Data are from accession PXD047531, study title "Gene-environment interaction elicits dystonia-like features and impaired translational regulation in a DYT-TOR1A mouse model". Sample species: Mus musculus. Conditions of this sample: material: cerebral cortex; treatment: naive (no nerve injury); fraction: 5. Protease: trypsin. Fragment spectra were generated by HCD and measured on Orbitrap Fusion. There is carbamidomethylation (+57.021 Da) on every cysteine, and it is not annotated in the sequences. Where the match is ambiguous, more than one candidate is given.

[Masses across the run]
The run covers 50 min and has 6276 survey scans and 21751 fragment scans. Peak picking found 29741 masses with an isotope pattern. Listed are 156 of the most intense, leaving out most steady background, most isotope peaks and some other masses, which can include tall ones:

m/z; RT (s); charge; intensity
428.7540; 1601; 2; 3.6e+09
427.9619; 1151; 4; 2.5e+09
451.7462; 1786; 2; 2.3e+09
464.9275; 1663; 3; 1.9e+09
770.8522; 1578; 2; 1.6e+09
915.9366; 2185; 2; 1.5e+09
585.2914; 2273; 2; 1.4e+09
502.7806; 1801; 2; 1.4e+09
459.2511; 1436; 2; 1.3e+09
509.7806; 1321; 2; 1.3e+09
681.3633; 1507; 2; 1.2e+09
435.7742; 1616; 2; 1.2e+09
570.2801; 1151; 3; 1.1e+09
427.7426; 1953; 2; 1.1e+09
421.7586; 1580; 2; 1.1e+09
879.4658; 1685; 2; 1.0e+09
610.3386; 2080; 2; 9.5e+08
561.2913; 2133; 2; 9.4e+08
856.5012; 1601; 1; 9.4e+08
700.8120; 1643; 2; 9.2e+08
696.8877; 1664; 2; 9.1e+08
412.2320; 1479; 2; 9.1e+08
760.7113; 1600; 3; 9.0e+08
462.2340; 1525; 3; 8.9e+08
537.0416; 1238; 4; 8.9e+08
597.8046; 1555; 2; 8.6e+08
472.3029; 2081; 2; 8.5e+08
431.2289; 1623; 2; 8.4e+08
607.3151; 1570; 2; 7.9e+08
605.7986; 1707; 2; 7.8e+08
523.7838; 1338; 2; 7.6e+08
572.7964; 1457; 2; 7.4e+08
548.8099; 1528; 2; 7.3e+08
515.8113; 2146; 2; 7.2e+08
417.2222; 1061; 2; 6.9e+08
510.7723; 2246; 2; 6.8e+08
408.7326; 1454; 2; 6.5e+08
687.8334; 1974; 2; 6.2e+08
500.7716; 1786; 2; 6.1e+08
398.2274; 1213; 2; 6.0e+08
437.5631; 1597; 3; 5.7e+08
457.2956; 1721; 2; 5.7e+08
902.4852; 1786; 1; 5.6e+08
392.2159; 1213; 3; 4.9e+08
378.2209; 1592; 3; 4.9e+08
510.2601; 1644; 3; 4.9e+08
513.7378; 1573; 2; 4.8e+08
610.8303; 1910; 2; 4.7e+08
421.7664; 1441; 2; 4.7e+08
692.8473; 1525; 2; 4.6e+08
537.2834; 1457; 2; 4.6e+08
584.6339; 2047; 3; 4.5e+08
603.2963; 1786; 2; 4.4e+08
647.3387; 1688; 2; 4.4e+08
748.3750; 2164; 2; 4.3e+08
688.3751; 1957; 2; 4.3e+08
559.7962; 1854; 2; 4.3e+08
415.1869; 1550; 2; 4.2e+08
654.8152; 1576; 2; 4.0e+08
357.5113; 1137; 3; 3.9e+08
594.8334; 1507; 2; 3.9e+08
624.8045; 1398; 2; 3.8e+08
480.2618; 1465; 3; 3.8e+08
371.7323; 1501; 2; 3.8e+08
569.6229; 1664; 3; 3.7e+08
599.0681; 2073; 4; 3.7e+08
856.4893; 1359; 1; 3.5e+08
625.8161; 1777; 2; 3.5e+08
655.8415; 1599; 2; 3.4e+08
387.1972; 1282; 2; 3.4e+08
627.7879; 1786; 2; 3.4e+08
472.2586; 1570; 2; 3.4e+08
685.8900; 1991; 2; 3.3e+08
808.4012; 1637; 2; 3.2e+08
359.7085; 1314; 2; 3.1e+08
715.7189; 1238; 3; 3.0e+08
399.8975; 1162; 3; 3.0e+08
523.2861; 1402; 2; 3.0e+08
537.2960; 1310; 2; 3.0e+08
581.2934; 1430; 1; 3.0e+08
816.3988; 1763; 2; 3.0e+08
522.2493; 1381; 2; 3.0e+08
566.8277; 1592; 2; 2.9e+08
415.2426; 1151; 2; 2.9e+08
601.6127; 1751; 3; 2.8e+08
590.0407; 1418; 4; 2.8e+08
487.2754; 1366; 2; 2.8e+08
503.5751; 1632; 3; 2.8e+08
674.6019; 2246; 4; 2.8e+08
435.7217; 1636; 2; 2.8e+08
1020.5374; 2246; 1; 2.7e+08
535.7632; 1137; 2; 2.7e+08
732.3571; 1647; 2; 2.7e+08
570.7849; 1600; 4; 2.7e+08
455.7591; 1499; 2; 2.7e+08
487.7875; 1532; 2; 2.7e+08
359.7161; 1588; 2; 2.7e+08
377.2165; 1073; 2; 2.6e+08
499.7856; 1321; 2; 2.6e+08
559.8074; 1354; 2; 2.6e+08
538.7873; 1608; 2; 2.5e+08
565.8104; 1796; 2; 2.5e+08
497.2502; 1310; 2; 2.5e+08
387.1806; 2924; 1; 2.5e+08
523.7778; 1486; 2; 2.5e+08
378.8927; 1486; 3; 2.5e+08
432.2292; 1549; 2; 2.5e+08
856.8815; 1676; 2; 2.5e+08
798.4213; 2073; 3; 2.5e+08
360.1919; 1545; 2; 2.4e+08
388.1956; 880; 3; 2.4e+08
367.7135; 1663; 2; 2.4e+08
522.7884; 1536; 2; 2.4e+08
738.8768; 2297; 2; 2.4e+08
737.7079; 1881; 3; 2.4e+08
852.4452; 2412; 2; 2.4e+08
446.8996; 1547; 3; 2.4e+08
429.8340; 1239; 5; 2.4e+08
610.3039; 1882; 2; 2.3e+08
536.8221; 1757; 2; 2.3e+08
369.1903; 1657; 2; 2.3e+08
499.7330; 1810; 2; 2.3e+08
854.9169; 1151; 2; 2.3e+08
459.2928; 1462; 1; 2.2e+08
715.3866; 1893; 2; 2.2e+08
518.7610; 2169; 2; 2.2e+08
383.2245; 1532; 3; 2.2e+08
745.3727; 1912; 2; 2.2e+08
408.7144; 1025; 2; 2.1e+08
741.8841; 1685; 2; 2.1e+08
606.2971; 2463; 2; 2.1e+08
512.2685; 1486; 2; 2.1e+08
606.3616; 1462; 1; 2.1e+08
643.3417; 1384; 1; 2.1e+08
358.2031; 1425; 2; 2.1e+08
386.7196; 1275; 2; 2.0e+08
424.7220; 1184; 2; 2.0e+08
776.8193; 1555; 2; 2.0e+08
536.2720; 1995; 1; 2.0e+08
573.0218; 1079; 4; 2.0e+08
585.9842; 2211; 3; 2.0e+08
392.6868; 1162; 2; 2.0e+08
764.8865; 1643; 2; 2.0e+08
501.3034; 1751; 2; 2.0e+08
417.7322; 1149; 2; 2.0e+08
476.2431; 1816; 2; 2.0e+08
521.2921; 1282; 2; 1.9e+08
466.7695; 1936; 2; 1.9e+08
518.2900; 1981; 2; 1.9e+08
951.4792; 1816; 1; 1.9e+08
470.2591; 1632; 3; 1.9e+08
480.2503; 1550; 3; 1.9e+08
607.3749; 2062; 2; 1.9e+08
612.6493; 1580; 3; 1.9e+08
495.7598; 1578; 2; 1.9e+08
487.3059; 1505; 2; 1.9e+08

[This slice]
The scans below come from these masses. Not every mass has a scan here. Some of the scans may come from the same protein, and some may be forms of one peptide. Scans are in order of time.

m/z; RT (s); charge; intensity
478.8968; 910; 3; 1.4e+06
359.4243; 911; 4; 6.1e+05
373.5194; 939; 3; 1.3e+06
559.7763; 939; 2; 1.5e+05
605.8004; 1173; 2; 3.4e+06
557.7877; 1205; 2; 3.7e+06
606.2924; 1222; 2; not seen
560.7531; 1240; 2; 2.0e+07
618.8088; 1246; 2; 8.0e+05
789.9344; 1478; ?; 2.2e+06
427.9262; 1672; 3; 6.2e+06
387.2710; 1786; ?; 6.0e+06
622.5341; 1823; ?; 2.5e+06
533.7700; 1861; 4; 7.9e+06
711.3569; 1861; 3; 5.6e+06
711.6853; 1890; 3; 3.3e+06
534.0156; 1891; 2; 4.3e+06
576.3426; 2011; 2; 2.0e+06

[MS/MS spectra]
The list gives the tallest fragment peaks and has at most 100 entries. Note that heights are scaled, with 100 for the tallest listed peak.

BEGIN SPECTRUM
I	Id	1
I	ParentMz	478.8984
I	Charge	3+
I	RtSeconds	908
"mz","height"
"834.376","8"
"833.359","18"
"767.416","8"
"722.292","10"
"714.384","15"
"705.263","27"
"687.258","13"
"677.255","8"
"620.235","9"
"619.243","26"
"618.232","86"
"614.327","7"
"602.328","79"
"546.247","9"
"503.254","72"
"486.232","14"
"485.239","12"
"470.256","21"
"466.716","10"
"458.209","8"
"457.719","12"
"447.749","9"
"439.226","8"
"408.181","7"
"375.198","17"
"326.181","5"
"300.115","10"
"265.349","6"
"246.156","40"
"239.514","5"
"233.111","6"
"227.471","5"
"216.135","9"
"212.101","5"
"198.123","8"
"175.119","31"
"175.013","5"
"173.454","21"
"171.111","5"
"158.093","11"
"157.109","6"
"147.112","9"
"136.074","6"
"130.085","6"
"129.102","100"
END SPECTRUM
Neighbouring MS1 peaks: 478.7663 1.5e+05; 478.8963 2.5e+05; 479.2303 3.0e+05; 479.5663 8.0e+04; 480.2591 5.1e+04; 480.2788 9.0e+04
Fragment assignments:
175.119 → y1
246.156 → y2
375.198 → y3
503.254 → y4
602.328 → y5
618.232 → b5
705.263 → b6
833.359 → b7
466.716 → b8^2
157.109 → y1-18
158.093 → y1-17
486.232 → y4-17
300.115 → b2-17
687.258 → b6-18
408.181 → b7-18^2
458.209 → b8-17^2
198.123 → int. SK-18
216.135 → int. SK
Rank 1: CRGEDSKVQEAR, probability 99%

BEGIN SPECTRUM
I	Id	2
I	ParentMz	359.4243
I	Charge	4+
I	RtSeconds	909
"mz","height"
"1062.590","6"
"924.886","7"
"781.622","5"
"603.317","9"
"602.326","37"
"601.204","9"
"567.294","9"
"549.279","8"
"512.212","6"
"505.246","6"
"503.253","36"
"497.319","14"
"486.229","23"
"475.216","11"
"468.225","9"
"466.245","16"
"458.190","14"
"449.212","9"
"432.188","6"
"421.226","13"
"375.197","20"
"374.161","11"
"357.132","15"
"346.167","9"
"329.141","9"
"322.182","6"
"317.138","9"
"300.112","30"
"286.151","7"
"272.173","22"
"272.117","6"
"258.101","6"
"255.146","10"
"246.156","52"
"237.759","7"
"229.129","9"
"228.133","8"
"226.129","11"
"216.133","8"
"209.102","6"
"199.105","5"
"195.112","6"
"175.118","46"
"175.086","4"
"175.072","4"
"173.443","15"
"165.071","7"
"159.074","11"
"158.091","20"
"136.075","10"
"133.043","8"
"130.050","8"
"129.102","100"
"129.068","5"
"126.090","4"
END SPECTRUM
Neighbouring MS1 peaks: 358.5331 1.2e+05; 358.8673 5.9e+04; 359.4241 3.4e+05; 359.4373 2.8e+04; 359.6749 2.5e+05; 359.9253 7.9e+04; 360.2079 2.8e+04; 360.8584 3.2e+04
Same neutral mass as scan 1, in a different charge state and at about the same time. Shared peaks include that scan's y1, y2, y3, y4 and y5.
Fragment assignments:
175.118 → y1
246.156 → y2
375.197 → y3
503.253 → y4
602.326 → y5
317.138 → b2
159.074 → b2^2
374.161 → b3
158.091 → y1-17
229.129 → y2-17
486.229 → y4-17
300.112 → b2-17
357.132 → b3-17
601.204 → b5-17
133.043 → a1
346.167 → a3
216.133 → int. SK
228.133 → int. VQ
Rank 1: CRGEDSKVQEAR, probability 99%

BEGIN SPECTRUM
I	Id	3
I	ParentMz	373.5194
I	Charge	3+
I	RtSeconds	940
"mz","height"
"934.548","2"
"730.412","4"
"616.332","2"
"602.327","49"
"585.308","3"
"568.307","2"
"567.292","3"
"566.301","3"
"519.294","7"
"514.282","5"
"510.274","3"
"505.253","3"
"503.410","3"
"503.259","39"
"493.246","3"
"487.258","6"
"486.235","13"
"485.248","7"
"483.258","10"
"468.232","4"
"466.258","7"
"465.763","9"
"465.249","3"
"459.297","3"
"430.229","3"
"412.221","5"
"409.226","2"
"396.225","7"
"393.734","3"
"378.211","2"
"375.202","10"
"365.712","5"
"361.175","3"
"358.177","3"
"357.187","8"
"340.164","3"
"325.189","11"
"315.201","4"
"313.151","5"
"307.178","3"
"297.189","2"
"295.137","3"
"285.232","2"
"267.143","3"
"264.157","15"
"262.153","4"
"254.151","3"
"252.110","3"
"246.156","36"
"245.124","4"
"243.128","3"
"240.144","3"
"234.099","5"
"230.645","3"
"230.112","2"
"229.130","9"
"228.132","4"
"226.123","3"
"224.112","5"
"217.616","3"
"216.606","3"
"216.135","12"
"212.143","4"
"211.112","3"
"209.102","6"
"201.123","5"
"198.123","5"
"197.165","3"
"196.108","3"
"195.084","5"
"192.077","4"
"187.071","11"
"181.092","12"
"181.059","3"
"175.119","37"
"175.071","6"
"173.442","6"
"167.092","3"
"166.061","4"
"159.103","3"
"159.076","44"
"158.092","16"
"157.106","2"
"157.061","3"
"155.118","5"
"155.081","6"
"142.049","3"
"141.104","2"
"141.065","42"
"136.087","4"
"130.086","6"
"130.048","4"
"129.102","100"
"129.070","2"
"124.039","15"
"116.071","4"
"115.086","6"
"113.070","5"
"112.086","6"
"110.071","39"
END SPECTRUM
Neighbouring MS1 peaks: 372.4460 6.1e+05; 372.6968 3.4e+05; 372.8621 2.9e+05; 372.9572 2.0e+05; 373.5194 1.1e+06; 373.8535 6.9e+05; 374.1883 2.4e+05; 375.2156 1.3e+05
Compared with scan 2, the neutral mass is about 316.13 Da lighter. Shared peaks include that scan's y1, y2, y3, y4 and y5.
Fragment assignments:
175.119 → y1
246.156 → y2
375.202 → y3
503.259 → y4
602.327 → y5
730.412 → y6
365.712 → y6^2
409.226 → y7^2
187.071 → b2
158.092 → y1-17
229.130 → y2-17
357.187 → y3-18
358.177 → y3-17
485.248 → y4-18
486.235 → y4-17
243.128 → y4-18^2
585.308 → y5-17
159.076 → a2
315.201 → int. SKV
430.229 → int. DSKV
112.086 → immonium R-17
Rank 1: GEDSKVQEAR, probability 99%

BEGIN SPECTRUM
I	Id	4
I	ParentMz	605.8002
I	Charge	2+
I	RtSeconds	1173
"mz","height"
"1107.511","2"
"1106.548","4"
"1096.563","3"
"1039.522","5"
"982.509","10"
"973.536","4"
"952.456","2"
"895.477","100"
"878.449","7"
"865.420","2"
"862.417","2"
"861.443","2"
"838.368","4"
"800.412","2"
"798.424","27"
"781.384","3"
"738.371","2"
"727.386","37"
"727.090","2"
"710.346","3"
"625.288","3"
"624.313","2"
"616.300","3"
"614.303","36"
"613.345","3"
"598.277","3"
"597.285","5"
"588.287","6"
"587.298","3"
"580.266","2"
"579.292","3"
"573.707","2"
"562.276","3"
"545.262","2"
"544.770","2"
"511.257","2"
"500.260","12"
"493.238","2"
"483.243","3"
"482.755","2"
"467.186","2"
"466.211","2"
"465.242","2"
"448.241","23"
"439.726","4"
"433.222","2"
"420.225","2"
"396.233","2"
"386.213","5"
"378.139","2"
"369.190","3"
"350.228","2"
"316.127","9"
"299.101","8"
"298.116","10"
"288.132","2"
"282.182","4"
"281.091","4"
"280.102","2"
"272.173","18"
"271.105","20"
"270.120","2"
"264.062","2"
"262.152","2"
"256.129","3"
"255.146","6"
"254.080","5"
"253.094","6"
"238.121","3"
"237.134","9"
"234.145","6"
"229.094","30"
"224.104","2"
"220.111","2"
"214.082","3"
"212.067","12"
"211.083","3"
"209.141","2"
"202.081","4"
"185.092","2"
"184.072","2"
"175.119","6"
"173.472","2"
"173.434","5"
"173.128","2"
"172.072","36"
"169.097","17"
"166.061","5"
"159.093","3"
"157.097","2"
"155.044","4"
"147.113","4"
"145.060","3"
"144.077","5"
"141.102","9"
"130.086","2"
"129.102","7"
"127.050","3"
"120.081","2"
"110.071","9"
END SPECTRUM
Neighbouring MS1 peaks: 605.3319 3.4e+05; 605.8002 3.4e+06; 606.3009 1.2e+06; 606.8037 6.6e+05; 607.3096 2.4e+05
Fragment assignments:
175.119 → y1
272.173 → y2
386.213 → y3
500.260 → y4
614.303 → y5
727.386 → y6
798.424 → y7
895.477 → y8
448.241 → y8^2
982.509 → y9
1039.522 → y10
1096.563 → y11
172.072 → b2
229.094 → b3
316.127 → b4
255.146 → y2-17
369.190 → y3-17
878.449 → y8-17
439.726 → y8-17^2
482.755 → y9-18^2
483.243 → y9-17^2
511.257 → y10-18^2
155.044 → b2-17
211.083 → b3-18
212.067 → b3-17
298.116 → b4-18
299.101 → b4-17
466.211 → b6-18
467.186 → b6-17
579.292 → b7-18
144.077 → a2
288.132 → a4
597.285 → p-17^2
127.050 → int. GS-18
141.102 → int. PA-28
145.060 → int. GS
157.097 → int. SP-28
169.097 → int. PA
184.072 → int. GGS-18
185.092 → int. SP
202.081 → int. GGS
238.121 → int. SPA-18
256.129 → int. SPA
282.182 → int. PAL
624.313 → int. PALNNN
Rank 1: NGGSPALNNNPR, probability 99%

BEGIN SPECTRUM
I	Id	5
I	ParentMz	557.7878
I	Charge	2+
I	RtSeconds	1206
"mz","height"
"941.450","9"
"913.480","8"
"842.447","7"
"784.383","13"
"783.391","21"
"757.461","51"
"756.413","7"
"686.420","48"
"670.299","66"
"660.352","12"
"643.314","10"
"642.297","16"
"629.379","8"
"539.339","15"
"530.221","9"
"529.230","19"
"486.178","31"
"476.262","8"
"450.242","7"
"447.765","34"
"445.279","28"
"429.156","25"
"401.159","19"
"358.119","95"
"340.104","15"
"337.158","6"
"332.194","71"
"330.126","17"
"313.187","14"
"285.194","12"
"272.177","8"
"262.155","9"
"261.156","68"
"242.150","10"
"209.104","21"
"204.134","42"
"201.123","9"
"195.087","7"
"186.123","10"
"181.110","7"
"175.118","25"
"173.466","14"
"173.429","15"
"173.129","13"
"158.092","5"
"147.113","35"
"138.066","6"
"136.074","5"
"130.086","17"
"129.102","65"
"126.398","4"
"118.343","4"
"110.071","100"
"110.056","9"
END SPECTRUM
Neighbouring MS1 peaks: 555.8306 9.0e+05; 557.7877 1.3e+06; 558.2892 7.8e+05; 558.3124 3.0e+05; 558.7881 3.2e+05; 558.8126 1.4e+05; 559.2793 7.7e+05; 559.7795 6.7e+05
Fragment assignments: none made
Rank 1: none found

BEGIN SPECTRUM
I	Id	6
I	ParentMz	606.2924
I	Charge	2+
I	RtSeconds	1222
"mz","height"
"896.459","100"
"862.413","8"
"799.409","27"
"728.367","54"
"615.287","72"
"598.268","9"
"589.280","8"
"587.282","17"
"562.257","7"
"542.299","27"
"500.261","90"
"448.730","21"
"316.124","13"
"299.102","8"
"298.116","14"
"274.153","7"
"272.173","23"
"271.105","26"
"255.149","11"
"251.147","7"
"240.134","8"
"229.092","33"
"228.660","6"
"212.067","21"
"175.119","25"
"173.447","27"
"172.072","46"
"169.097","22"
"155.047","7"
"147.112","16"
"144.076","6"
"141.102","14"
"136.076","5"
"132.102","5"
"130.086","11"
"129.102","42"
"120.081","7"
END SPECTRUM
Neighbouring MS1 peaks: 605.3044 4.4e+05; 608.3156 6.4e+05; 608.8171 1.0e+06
Compared with scan 4, the neutral mass is about 0.98 Da heavier. Shared peaks include that scan's b2, b3, b4, y1, y2 and y4. Shifted by that mass, divided by the ion's charge: that scan's y5 to 615.287, y6 to 728.367, y7 to 799.409, y8 to 896.459, y8^2 to 448.730.
Fragment assignments:
175.119 → y1
272.173 → y2
500.261 → y4
615.287 → y5
728.367 → y6
799.409 → y7
896.459 → y8
448.730 → y8^2
172.072 → b2
229.092 → b3
316.124 → b4
255.149 → y2-17
598.268 → y5-17
155.047 → b2-17
212.067 → b3-17
298.116 → b4-18
299.102 → b4-17
144.076 → a2
141.102 → int. PA-28
169.097 → int. PA
Rank 1: NGGSPALN(deam)NNPR, probability 85% or NGGSPALNNN(deam)PR, probability 10%

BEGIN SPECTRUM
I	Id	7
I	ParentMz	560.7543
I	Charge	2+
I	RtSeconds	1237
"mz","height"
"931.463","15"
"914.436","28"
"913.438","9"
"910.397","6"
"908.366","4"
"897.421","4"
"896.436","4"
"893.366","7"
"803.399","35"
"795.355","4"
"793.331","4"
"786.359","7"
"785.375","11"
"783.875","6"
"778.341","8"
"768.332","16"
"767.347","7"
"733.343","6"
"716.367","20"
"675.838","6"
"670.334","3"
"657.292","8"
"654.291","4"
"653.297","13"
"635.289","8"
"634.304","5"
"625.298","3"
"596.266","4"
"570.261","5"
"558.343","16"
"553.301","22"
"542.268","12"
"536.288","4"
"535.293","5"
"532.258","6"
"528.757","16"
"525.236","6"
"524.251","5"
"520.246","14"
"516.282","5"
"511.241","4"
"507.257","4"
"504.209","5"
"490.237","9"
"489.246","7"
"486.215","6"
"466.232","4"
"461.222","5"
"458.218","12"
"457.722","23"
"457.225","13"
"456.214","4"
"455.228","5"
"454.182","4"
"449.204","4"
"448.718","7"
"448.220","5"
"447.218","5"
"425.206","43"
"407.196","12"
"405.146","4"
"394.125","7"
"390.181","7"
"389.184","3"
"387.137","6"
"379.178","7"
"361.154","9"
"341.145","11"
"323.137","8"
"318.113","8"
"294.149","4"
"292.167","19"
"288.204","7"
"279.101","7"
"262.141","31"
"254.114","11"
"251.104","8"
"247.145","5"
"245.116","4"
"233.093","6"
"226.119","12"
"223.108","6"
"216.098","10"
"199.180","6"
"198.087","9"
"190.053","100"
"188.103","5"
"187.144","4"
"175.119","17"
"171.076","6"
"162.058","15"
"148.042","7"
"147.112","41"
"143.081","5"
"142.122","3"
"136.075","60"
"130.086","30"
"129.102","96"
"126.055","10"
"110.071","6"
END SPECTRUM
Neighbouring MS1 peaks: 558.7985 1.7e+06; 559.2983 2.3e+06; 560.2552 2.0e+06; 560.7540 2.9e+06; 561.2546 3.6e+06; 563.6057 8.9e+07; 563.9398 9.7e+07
Fragment assignments:
147.112 → y1
262.141 → y2
425.206 → y3
553.301 → y4
716.367 → y5
803.399 → y6
931.463 → y7
466.232 → y7^2
190.053 → b1
318.113 → b2
405.146 → b3
129.102 → y1-18
130.086 → y1-17
245.116 → y2-17
407.196 → y3-18
535.293 → y4-18
913.438 → y7-18
914.436 → y7-17
457.225 → y7-18^2
457.722 → y7-17^2
254.114 → b2-64
341.145 → b3-64
387.137 → b3-18
504.209 → b4-64
910.397 → b7-64
162.058 → a1
528.757 → p-64^2
188.103 → int. QS-28
198.087 → int. QS-18
216.098 → int. QS
223.108 → int. SY-28
233.093 → int. SY-18
251.104 → int. SY
279.101 → int. YD
292.167 → int. YK
455.228 → int. YKY
507.257 → int. QSYK
570.261 → int. YKYD
136.075 → immonium Y
Rank 1: (ac)-M(ox)QSYKYDK, probability 99%

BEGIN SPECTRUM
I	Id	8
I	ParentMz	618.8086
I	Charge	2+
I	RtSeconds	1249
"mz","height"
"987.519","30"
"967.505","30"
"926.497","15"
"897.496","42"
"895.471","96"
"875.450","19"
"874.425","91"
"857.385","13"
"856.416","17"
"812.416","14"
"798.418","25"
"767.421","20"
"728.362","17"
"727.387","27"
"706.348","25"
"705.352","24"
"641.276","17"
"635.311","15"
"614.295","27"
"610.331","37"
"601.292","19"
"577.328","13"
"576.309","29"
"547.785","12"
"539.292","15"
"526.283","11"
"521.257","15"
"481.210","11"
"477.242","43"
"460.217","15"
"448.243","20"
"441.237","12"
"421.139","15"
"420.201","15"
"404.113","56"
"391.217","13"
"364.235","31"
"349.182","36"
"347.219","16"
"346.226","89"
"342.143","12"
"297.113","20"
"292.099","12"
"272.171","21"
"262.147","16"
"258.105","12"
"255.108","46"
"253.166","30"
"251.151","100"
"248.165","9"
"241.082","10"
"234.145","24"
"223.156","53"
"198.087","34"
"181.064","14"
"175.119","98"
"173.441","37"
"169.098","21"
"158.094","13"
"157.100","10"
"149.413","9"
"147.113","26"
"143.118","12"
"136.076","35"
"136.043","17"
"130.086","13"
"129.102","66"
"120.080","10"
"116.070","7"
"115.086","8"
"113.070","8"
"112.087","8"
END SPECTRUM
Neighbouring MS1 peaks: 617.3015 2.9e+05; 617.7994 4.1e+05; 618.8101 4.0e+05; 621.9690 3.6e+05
Relative to scan 4, the neutral mass is about 26.02 Da heavier. Recurring here: scan 4's y1, y2, y5, y6, y7, y8 and y8^2. Shifted by that mass: scan 4's b2 to 198.087, b3 to 255.108, b4 to 342.143.
Fragment assignments:
175.119 → y1
272.171 → y2
614.295 → y5
727.387 → y6
798.418 → y7
895.471 → y8
448.243 → y8^2
198.087 → b2
255.108 → b3
342.143 → b4
158.094 → y1-17
181.064 → b2-17
113.070 → a1
112.087 → immonium R-17
Rank 1: (+26)-NGGSPALNNNPR, probability 85%

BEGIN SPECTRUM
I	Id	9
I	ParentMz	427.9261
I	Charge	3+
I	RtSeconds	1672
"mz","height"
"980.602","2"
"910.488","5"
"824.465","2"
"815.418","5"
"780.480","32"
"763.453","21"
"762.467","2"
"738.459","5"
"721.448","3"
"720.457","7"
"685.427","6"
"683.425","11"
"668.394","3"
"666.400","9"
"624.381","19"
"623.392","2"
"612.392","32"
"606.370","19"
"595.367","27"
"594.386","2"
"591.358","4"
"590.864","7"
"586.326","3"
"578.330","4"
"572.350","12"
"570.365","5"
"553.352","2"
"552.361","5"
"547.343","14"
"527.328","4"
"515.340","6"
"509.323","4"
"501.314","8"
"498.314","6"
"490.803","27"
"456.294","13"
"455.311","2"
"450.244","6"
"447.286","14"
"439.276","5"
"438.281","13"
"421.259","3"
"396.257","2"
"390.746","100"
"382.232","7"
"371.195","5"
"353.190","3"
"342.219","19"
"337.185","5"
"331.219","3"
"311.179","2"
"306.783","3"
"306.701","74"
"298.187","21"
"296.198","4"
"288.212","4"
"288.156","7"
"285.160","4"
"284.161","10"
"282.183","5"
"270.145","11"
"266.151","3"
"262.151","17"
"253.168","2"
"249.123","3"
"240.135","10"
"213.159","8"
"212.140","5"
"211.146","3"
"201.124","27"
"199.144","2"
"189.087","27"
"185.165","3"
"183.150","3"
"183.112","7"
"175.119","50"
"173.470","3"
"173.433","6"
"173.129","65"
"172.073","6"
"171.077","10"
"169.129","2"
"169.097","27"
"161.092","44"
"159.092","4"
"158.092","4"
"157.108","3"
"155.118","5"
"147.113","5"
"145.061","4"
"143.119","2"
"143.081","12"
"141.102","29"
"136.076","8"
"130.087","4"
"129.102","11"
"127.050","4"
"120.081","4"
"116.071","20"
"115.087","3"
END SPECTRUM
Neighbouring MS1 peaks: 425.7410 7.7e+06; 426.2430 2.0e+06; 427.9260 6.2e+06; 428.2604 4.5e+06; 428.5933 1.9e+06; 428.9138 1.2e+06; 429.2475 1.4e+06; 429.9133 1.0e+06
Fragment assignments:
175.119 → y1
331.219 → y2
515.340 → y4
612.392 → y5
306.701 → y5^2
683.425 → y6
342.219 → y6^2
780.480 → y7
390.746 → y7^2
447.286 → y8^2
980.602 → y9
490.803 → y9^2
547.343 → y10^2
590.864 → y11^2
189.087 → b2
157.108 → y1-18
158.092 → y1-17
498.314 → y4-17
595.367 → y5-17
298.187 → y5-17^2
666.400 → y6-17
763.453 → y7-17
382.232 → y7-17^2
171.077 → b2-18
284.161 → b3-18
371.195 → b4-18
161.092 → a2
141.102 → int. PA-28
169.097 → int. PA
173.129 → int. SL-28
183.112 → int. SL-18
183.150 → int. LP-28
201.124 → int. SL
211.146 → int. LP
240.135 → int. APA
266.151 → int. PAP
270.145 → int. SLS-18
282.183 → int. LPA
288.156 → int. SLS
337.185 → int. PAPA
438.281 → int. PAIR
606.370 → int. PAPAIR
Rank 1: TSLSLPAPAIRR, probability 99%

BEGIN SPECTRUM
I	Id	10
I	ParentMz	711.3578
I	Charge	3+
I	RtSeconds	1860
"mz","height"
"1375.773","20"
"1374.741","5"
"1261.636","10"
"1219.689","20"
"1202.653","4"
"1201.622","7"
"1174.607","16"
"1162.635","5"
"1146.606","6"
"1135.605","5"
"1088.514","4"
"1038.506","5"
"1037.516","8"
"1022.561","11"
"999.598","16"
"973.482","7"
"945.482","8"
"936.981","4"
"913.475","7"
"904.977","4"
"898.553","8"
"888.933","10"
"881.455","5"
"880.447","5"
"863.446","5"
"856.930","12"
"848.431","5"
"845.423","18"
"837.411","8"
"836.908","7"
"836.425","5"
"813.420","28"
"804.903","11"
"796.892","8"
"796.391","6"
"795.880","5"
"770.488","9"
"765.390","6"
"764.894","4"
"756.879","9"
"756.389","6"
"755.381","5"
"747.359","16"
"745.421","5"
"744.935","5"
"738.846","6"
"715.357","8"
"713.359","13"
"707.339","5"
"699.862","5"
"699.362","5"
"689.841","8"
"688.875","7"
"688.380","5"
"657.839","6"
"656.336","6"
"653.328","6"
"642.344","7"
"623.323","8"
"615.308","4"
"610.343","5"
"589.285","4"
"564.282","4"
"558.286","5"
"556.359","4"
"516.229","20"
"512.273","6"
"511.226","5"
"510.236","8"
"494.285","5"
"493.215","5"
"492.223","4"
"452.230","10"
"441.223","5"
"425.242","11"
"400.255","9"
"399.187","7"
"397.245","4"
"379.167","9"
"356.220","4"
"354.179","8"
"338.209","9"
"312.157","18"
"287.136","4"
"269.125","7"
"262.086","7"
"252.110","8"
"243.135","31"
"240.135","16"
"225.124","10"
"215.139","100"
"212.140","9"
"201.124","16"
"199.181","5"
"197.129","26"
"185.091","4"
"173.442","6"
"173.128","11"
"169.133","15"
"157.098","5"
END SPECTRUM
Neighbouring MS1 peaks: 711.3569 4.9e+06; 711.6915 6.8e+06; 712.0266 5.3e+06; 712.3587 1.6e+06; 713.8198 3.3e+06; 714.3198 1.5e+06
Fragment assignments:
379.167 → y3
516.229 → y4
689.841 → y11^2
747.359 → y12^2
796.892 → y13^2
845.423 → y14^2
888.933 → y15^2
945.482 → y16^2
243.135 → b2
356.220 → b3
201.124 → y2-64
452.230 → y4-64
589.285 → y5-64
973.482 → y8-64
1088.514 → y9-64
657.839 → y11-64^2
715.357 → y12-64^2
738.846 → y12-17^2
764.894 → y13-64^2
813.420 → y14-64^2
836.425 → y14-18^2
836.908 → y14-17^2
856.930 → y15-64^2
913.475 → y16-64^2
936.981 → y16-17^2
225.124 → b2-18
338.209 → b3-18
425.242 → b4-18
215.139 → a2
312.157 → int. PVD
765.390 → y13-64^2 isotope
837.411 → y14-17^2 isotope
Rank 1: EILSPVDIIDRNNHHNM(ox)V, probability 90%

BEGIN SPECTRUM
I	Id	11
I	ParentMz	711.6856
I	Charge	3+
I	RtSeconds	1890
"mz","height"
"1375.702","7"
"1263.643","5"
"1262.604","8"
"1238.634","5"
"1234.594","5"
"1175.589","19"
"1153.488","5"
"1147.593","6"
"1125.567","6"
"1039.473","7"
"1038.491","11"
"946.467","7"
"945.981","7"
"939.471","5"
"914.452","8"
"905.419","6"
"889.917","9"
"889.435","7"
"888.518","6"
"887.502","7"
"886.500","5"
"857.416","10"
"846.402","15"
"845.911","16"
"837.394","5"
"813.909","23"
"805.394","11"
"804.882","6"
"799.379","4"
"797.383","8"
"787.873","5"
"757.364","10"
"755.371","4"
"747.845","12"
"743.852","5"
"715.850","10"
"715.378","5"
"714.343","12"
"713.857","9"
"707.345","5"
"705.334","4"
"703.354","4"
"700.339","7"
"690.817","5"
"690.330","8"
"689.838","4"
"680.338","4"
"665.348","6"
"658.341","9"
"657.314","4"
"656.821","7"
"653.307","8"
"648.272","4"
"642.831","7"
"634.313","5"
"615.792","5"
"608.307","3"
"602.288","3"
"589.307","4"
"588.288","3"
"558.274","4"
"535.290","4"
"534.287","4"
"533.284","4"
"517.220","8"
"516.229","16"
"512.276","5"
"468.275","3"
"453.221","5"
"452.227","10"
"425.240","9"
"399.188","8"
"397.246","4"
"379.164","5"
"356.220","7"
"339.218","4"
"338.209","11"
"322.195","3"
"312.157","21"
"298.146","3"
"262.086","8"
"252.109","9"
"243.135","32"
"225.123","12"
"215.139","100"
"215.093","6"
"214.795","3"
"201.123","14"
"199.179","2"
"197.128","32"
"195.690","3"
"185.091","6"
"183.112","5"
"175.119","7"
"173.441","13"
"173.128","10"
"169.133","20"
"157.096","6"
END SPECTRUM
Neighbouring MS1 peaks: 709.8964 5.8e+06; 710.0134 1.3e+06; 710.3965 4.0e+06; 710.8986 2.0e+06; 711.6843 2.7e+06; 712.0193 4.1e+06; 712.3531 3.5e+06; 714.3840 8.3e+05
Fragment assignments:
379.164 → y3
516.229 → y4
1153.488 → y9
690.330 → y11^2
747.845 → y12^2
797.383 → y13^2
845.911 → y14^2
889.435 → y15^2
945.981 → y16^2
243.135 → b2
356.220 → b3
201.123 → y2-64
452.227 → y4-64
715.850 → y12-64^2
813.909 → y14-64^2
837.394 → y14-17^2
225.123 → b2-18
338.209 → b3-18
425.240 → b4-18
215.139 → a2
312.157 → int. PVD
397.246 → int. LSPV
399.188 → int. SPVD
Rank 1: EILSPVDIIDRN(deam)NHHNM(ox)V, probability 45% or EILSPVDIIDRNN(deam)HHNM(ox)V, probability 45%

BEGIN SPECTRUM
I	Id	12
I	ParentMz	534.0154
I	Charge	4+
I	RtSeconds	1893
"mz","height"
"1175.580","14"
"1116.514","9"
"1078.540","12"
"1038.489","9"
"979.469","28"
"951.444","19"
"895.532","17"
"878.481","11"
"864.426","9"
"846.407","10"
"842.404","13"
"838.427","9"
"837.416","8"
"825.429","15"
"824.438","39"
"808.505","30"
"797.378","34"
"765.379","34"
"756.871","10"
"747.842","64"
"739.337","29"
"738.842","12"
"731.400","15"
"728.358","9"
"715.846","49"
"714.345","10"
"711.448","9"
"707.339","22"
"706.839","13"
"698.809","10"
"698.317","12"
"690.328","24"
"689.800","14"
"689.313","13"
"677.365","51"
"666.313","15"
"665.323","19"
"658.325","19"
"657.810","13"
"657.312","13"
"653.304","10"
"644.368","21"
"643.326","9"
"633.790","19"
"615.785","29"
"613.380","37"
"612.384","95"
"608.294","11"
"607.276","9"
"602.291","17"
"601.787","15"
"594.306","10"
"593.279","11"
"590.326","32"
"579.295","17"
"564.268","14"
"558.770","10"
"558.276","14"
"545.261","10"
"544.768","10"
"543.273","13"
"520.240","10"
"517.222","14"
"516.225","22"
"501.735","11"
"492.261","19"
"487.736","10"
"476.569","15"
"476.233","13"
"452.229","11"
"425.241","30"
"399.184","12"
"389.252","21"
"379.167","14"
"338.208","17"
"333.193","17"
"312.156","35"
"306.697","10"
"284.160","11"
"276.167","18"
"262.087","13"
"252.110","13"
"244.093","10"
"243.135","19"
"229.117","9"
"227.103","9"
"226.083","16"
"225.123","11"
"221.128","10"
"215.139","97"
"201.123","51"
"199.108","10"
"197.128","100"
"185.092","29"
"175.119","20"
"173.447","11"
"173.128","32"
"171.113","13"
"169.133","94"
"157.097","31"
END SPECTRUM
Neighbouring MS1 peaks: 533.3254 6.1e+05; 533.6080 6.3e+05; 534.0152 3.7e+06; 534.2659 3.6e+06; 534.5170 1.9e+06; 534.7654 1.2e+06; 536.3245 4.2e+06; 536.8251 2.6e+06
Fragment assignments:
379.167 → y3
516.225 → y4
633.790 → y10^2
690.328 → y11^2
747.842 → y12^2
797.378 → y13^2
564.268 → y14^3
593.279 → y15^3
243.135 → b2
201.123 → y2-64
452.229 → y4-64
601.787 → y10-64^2
715.846 → y12-64^2
738.842 → y12-18^2
739.337 → y12-17^2
765.379 → y13-64^2
225.123 → b2-18
338.208 → b3-18
425.241 → b4-18
215.139 → a2
602.291 → y10-64^2 isotope
Rank 1: EILSPVDIIDRN(deam)NHHNM(ox)V, probability 45% or EILSPVDIIDRNN(deam)HHNM(ox)V, probability 45%

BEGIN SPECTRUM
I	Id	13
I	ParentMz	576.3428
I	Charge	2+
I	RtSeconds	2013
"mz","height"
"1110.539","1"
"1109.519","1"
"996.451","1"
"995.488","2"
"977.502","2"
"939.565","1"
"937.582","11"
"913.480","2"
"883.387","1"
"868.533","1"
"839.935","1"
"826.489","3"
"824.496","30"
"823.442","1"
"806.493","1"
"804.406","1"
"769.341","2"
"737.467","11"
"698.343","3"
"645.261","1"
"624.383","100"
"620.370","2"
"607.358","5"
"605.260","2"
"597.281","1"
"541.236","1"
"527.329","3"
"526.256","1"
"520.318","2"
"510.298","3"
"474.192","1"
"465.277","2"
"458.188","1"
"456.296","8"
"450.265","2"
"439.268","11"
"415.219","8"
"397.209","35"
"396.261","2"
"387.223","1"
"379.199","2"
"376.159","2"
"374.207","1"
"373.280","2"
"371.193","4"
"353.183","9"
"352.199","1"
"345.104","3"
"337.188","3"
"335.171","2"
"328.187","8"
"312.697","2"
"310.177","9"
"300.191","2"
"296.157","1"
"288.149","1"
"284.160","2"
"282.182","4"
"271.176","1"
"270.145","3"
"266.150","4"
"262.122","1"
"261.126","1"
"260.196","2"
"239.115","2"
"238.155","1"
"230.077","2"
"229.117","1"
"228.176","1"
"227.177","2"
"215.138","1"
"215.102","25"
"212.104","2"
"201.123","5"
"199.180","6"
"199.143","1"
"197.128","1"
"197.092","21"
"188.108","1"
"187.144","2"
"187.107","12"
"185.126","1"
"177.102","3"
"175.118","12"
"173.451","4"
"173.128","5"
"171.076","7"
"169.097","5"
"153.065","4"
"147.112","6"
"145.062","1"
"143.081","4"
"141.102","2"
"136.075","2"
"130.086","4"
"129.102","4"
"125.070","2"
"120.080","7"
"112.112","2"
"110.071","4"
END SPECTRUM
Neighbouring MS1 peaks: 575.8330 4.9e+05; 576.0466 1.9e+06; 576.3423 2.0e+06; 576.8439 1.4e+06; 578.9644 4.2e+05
Fragment assignments:
175.118 → y1
456.296 → y4
527.329 → y5
624.383 → y6
312.697 → y6^2
737.467 → y7
824.496 → y8
937.582 → y9
215.102 → b2
328.187 → b3
415.219 → b4
271.176 → y2-17
439.268 → y4-17
607.358 → y6-17
806.493 → y8-18
197.092 → b2-18
310.177 → b3-18
397.209 → b4-18
510.298 → b5-18
187.107 → a2
300.191 → a3
387.223 → a4
141.102 → int. PA-28
169.097 → int. PA
173.128 → int. SL-28
201.123 → int. SL
266.150 → int. PAP
282.182 → int. LPA
337.188 → int. PAPA
188.108 → a2 isotope
Rank 1: (+26)-TSLSLPAPAIR, probability 85%

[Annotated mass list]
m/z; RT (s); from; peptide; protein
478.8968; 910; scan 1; CRGEDSKVQEAR; Plpp3
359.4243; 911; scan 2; CRGEDSKVQEAR; Plpp3
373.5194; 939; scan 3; GEDSKVQEAR; Plpp3
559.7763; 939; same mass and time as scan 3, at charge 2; GEDSKVQEAR; Plpp3
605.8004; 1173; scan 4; NGGSPALNNNPR; Plpp3
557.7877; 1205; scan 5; unknown; -
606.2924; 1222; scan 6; NGGSPALN(deam)NNPR (site uncertain); Plpp3
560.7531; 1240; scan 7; (ac)-M(ox)QSYKYDK; Plpp3
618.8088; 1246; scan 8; (+26)-NGGSPALNNNPR; Plpp3
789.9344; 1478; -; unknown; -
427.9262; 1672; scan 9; TSLSLPAPAIRR; Plpp3
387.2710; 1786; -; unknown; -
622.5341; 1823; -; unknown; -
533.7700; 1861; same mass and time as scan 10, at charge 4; EILSPVDIIDRNNHHNM(ox)V; Plpp3
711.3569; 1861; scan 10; EILSPVDIIDRNNHHNM(ox)V; Plpp3
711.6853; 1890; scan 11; EILSPVDIIDRN(deam)NHHNM(ox)V (site uncertain); Plpp3
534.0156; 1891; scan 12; EILSPVDIIDRN(deam)NHHNM(ox)V (site uncertain); Plpp3
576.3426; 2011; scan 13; (+26)-TSLSLPAPAIR; Plpp3

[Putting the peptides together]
- Scans 1, 2, 3, 4, 6, 7, 8, 9, 10, 11, 12 and 13: 7 peptides of Phospholipid phosphatase 3 (Plpp3, Q99JY8). These scans cover residues 1-8, 16-27, 182-193 and 283-312 of its 312 residues.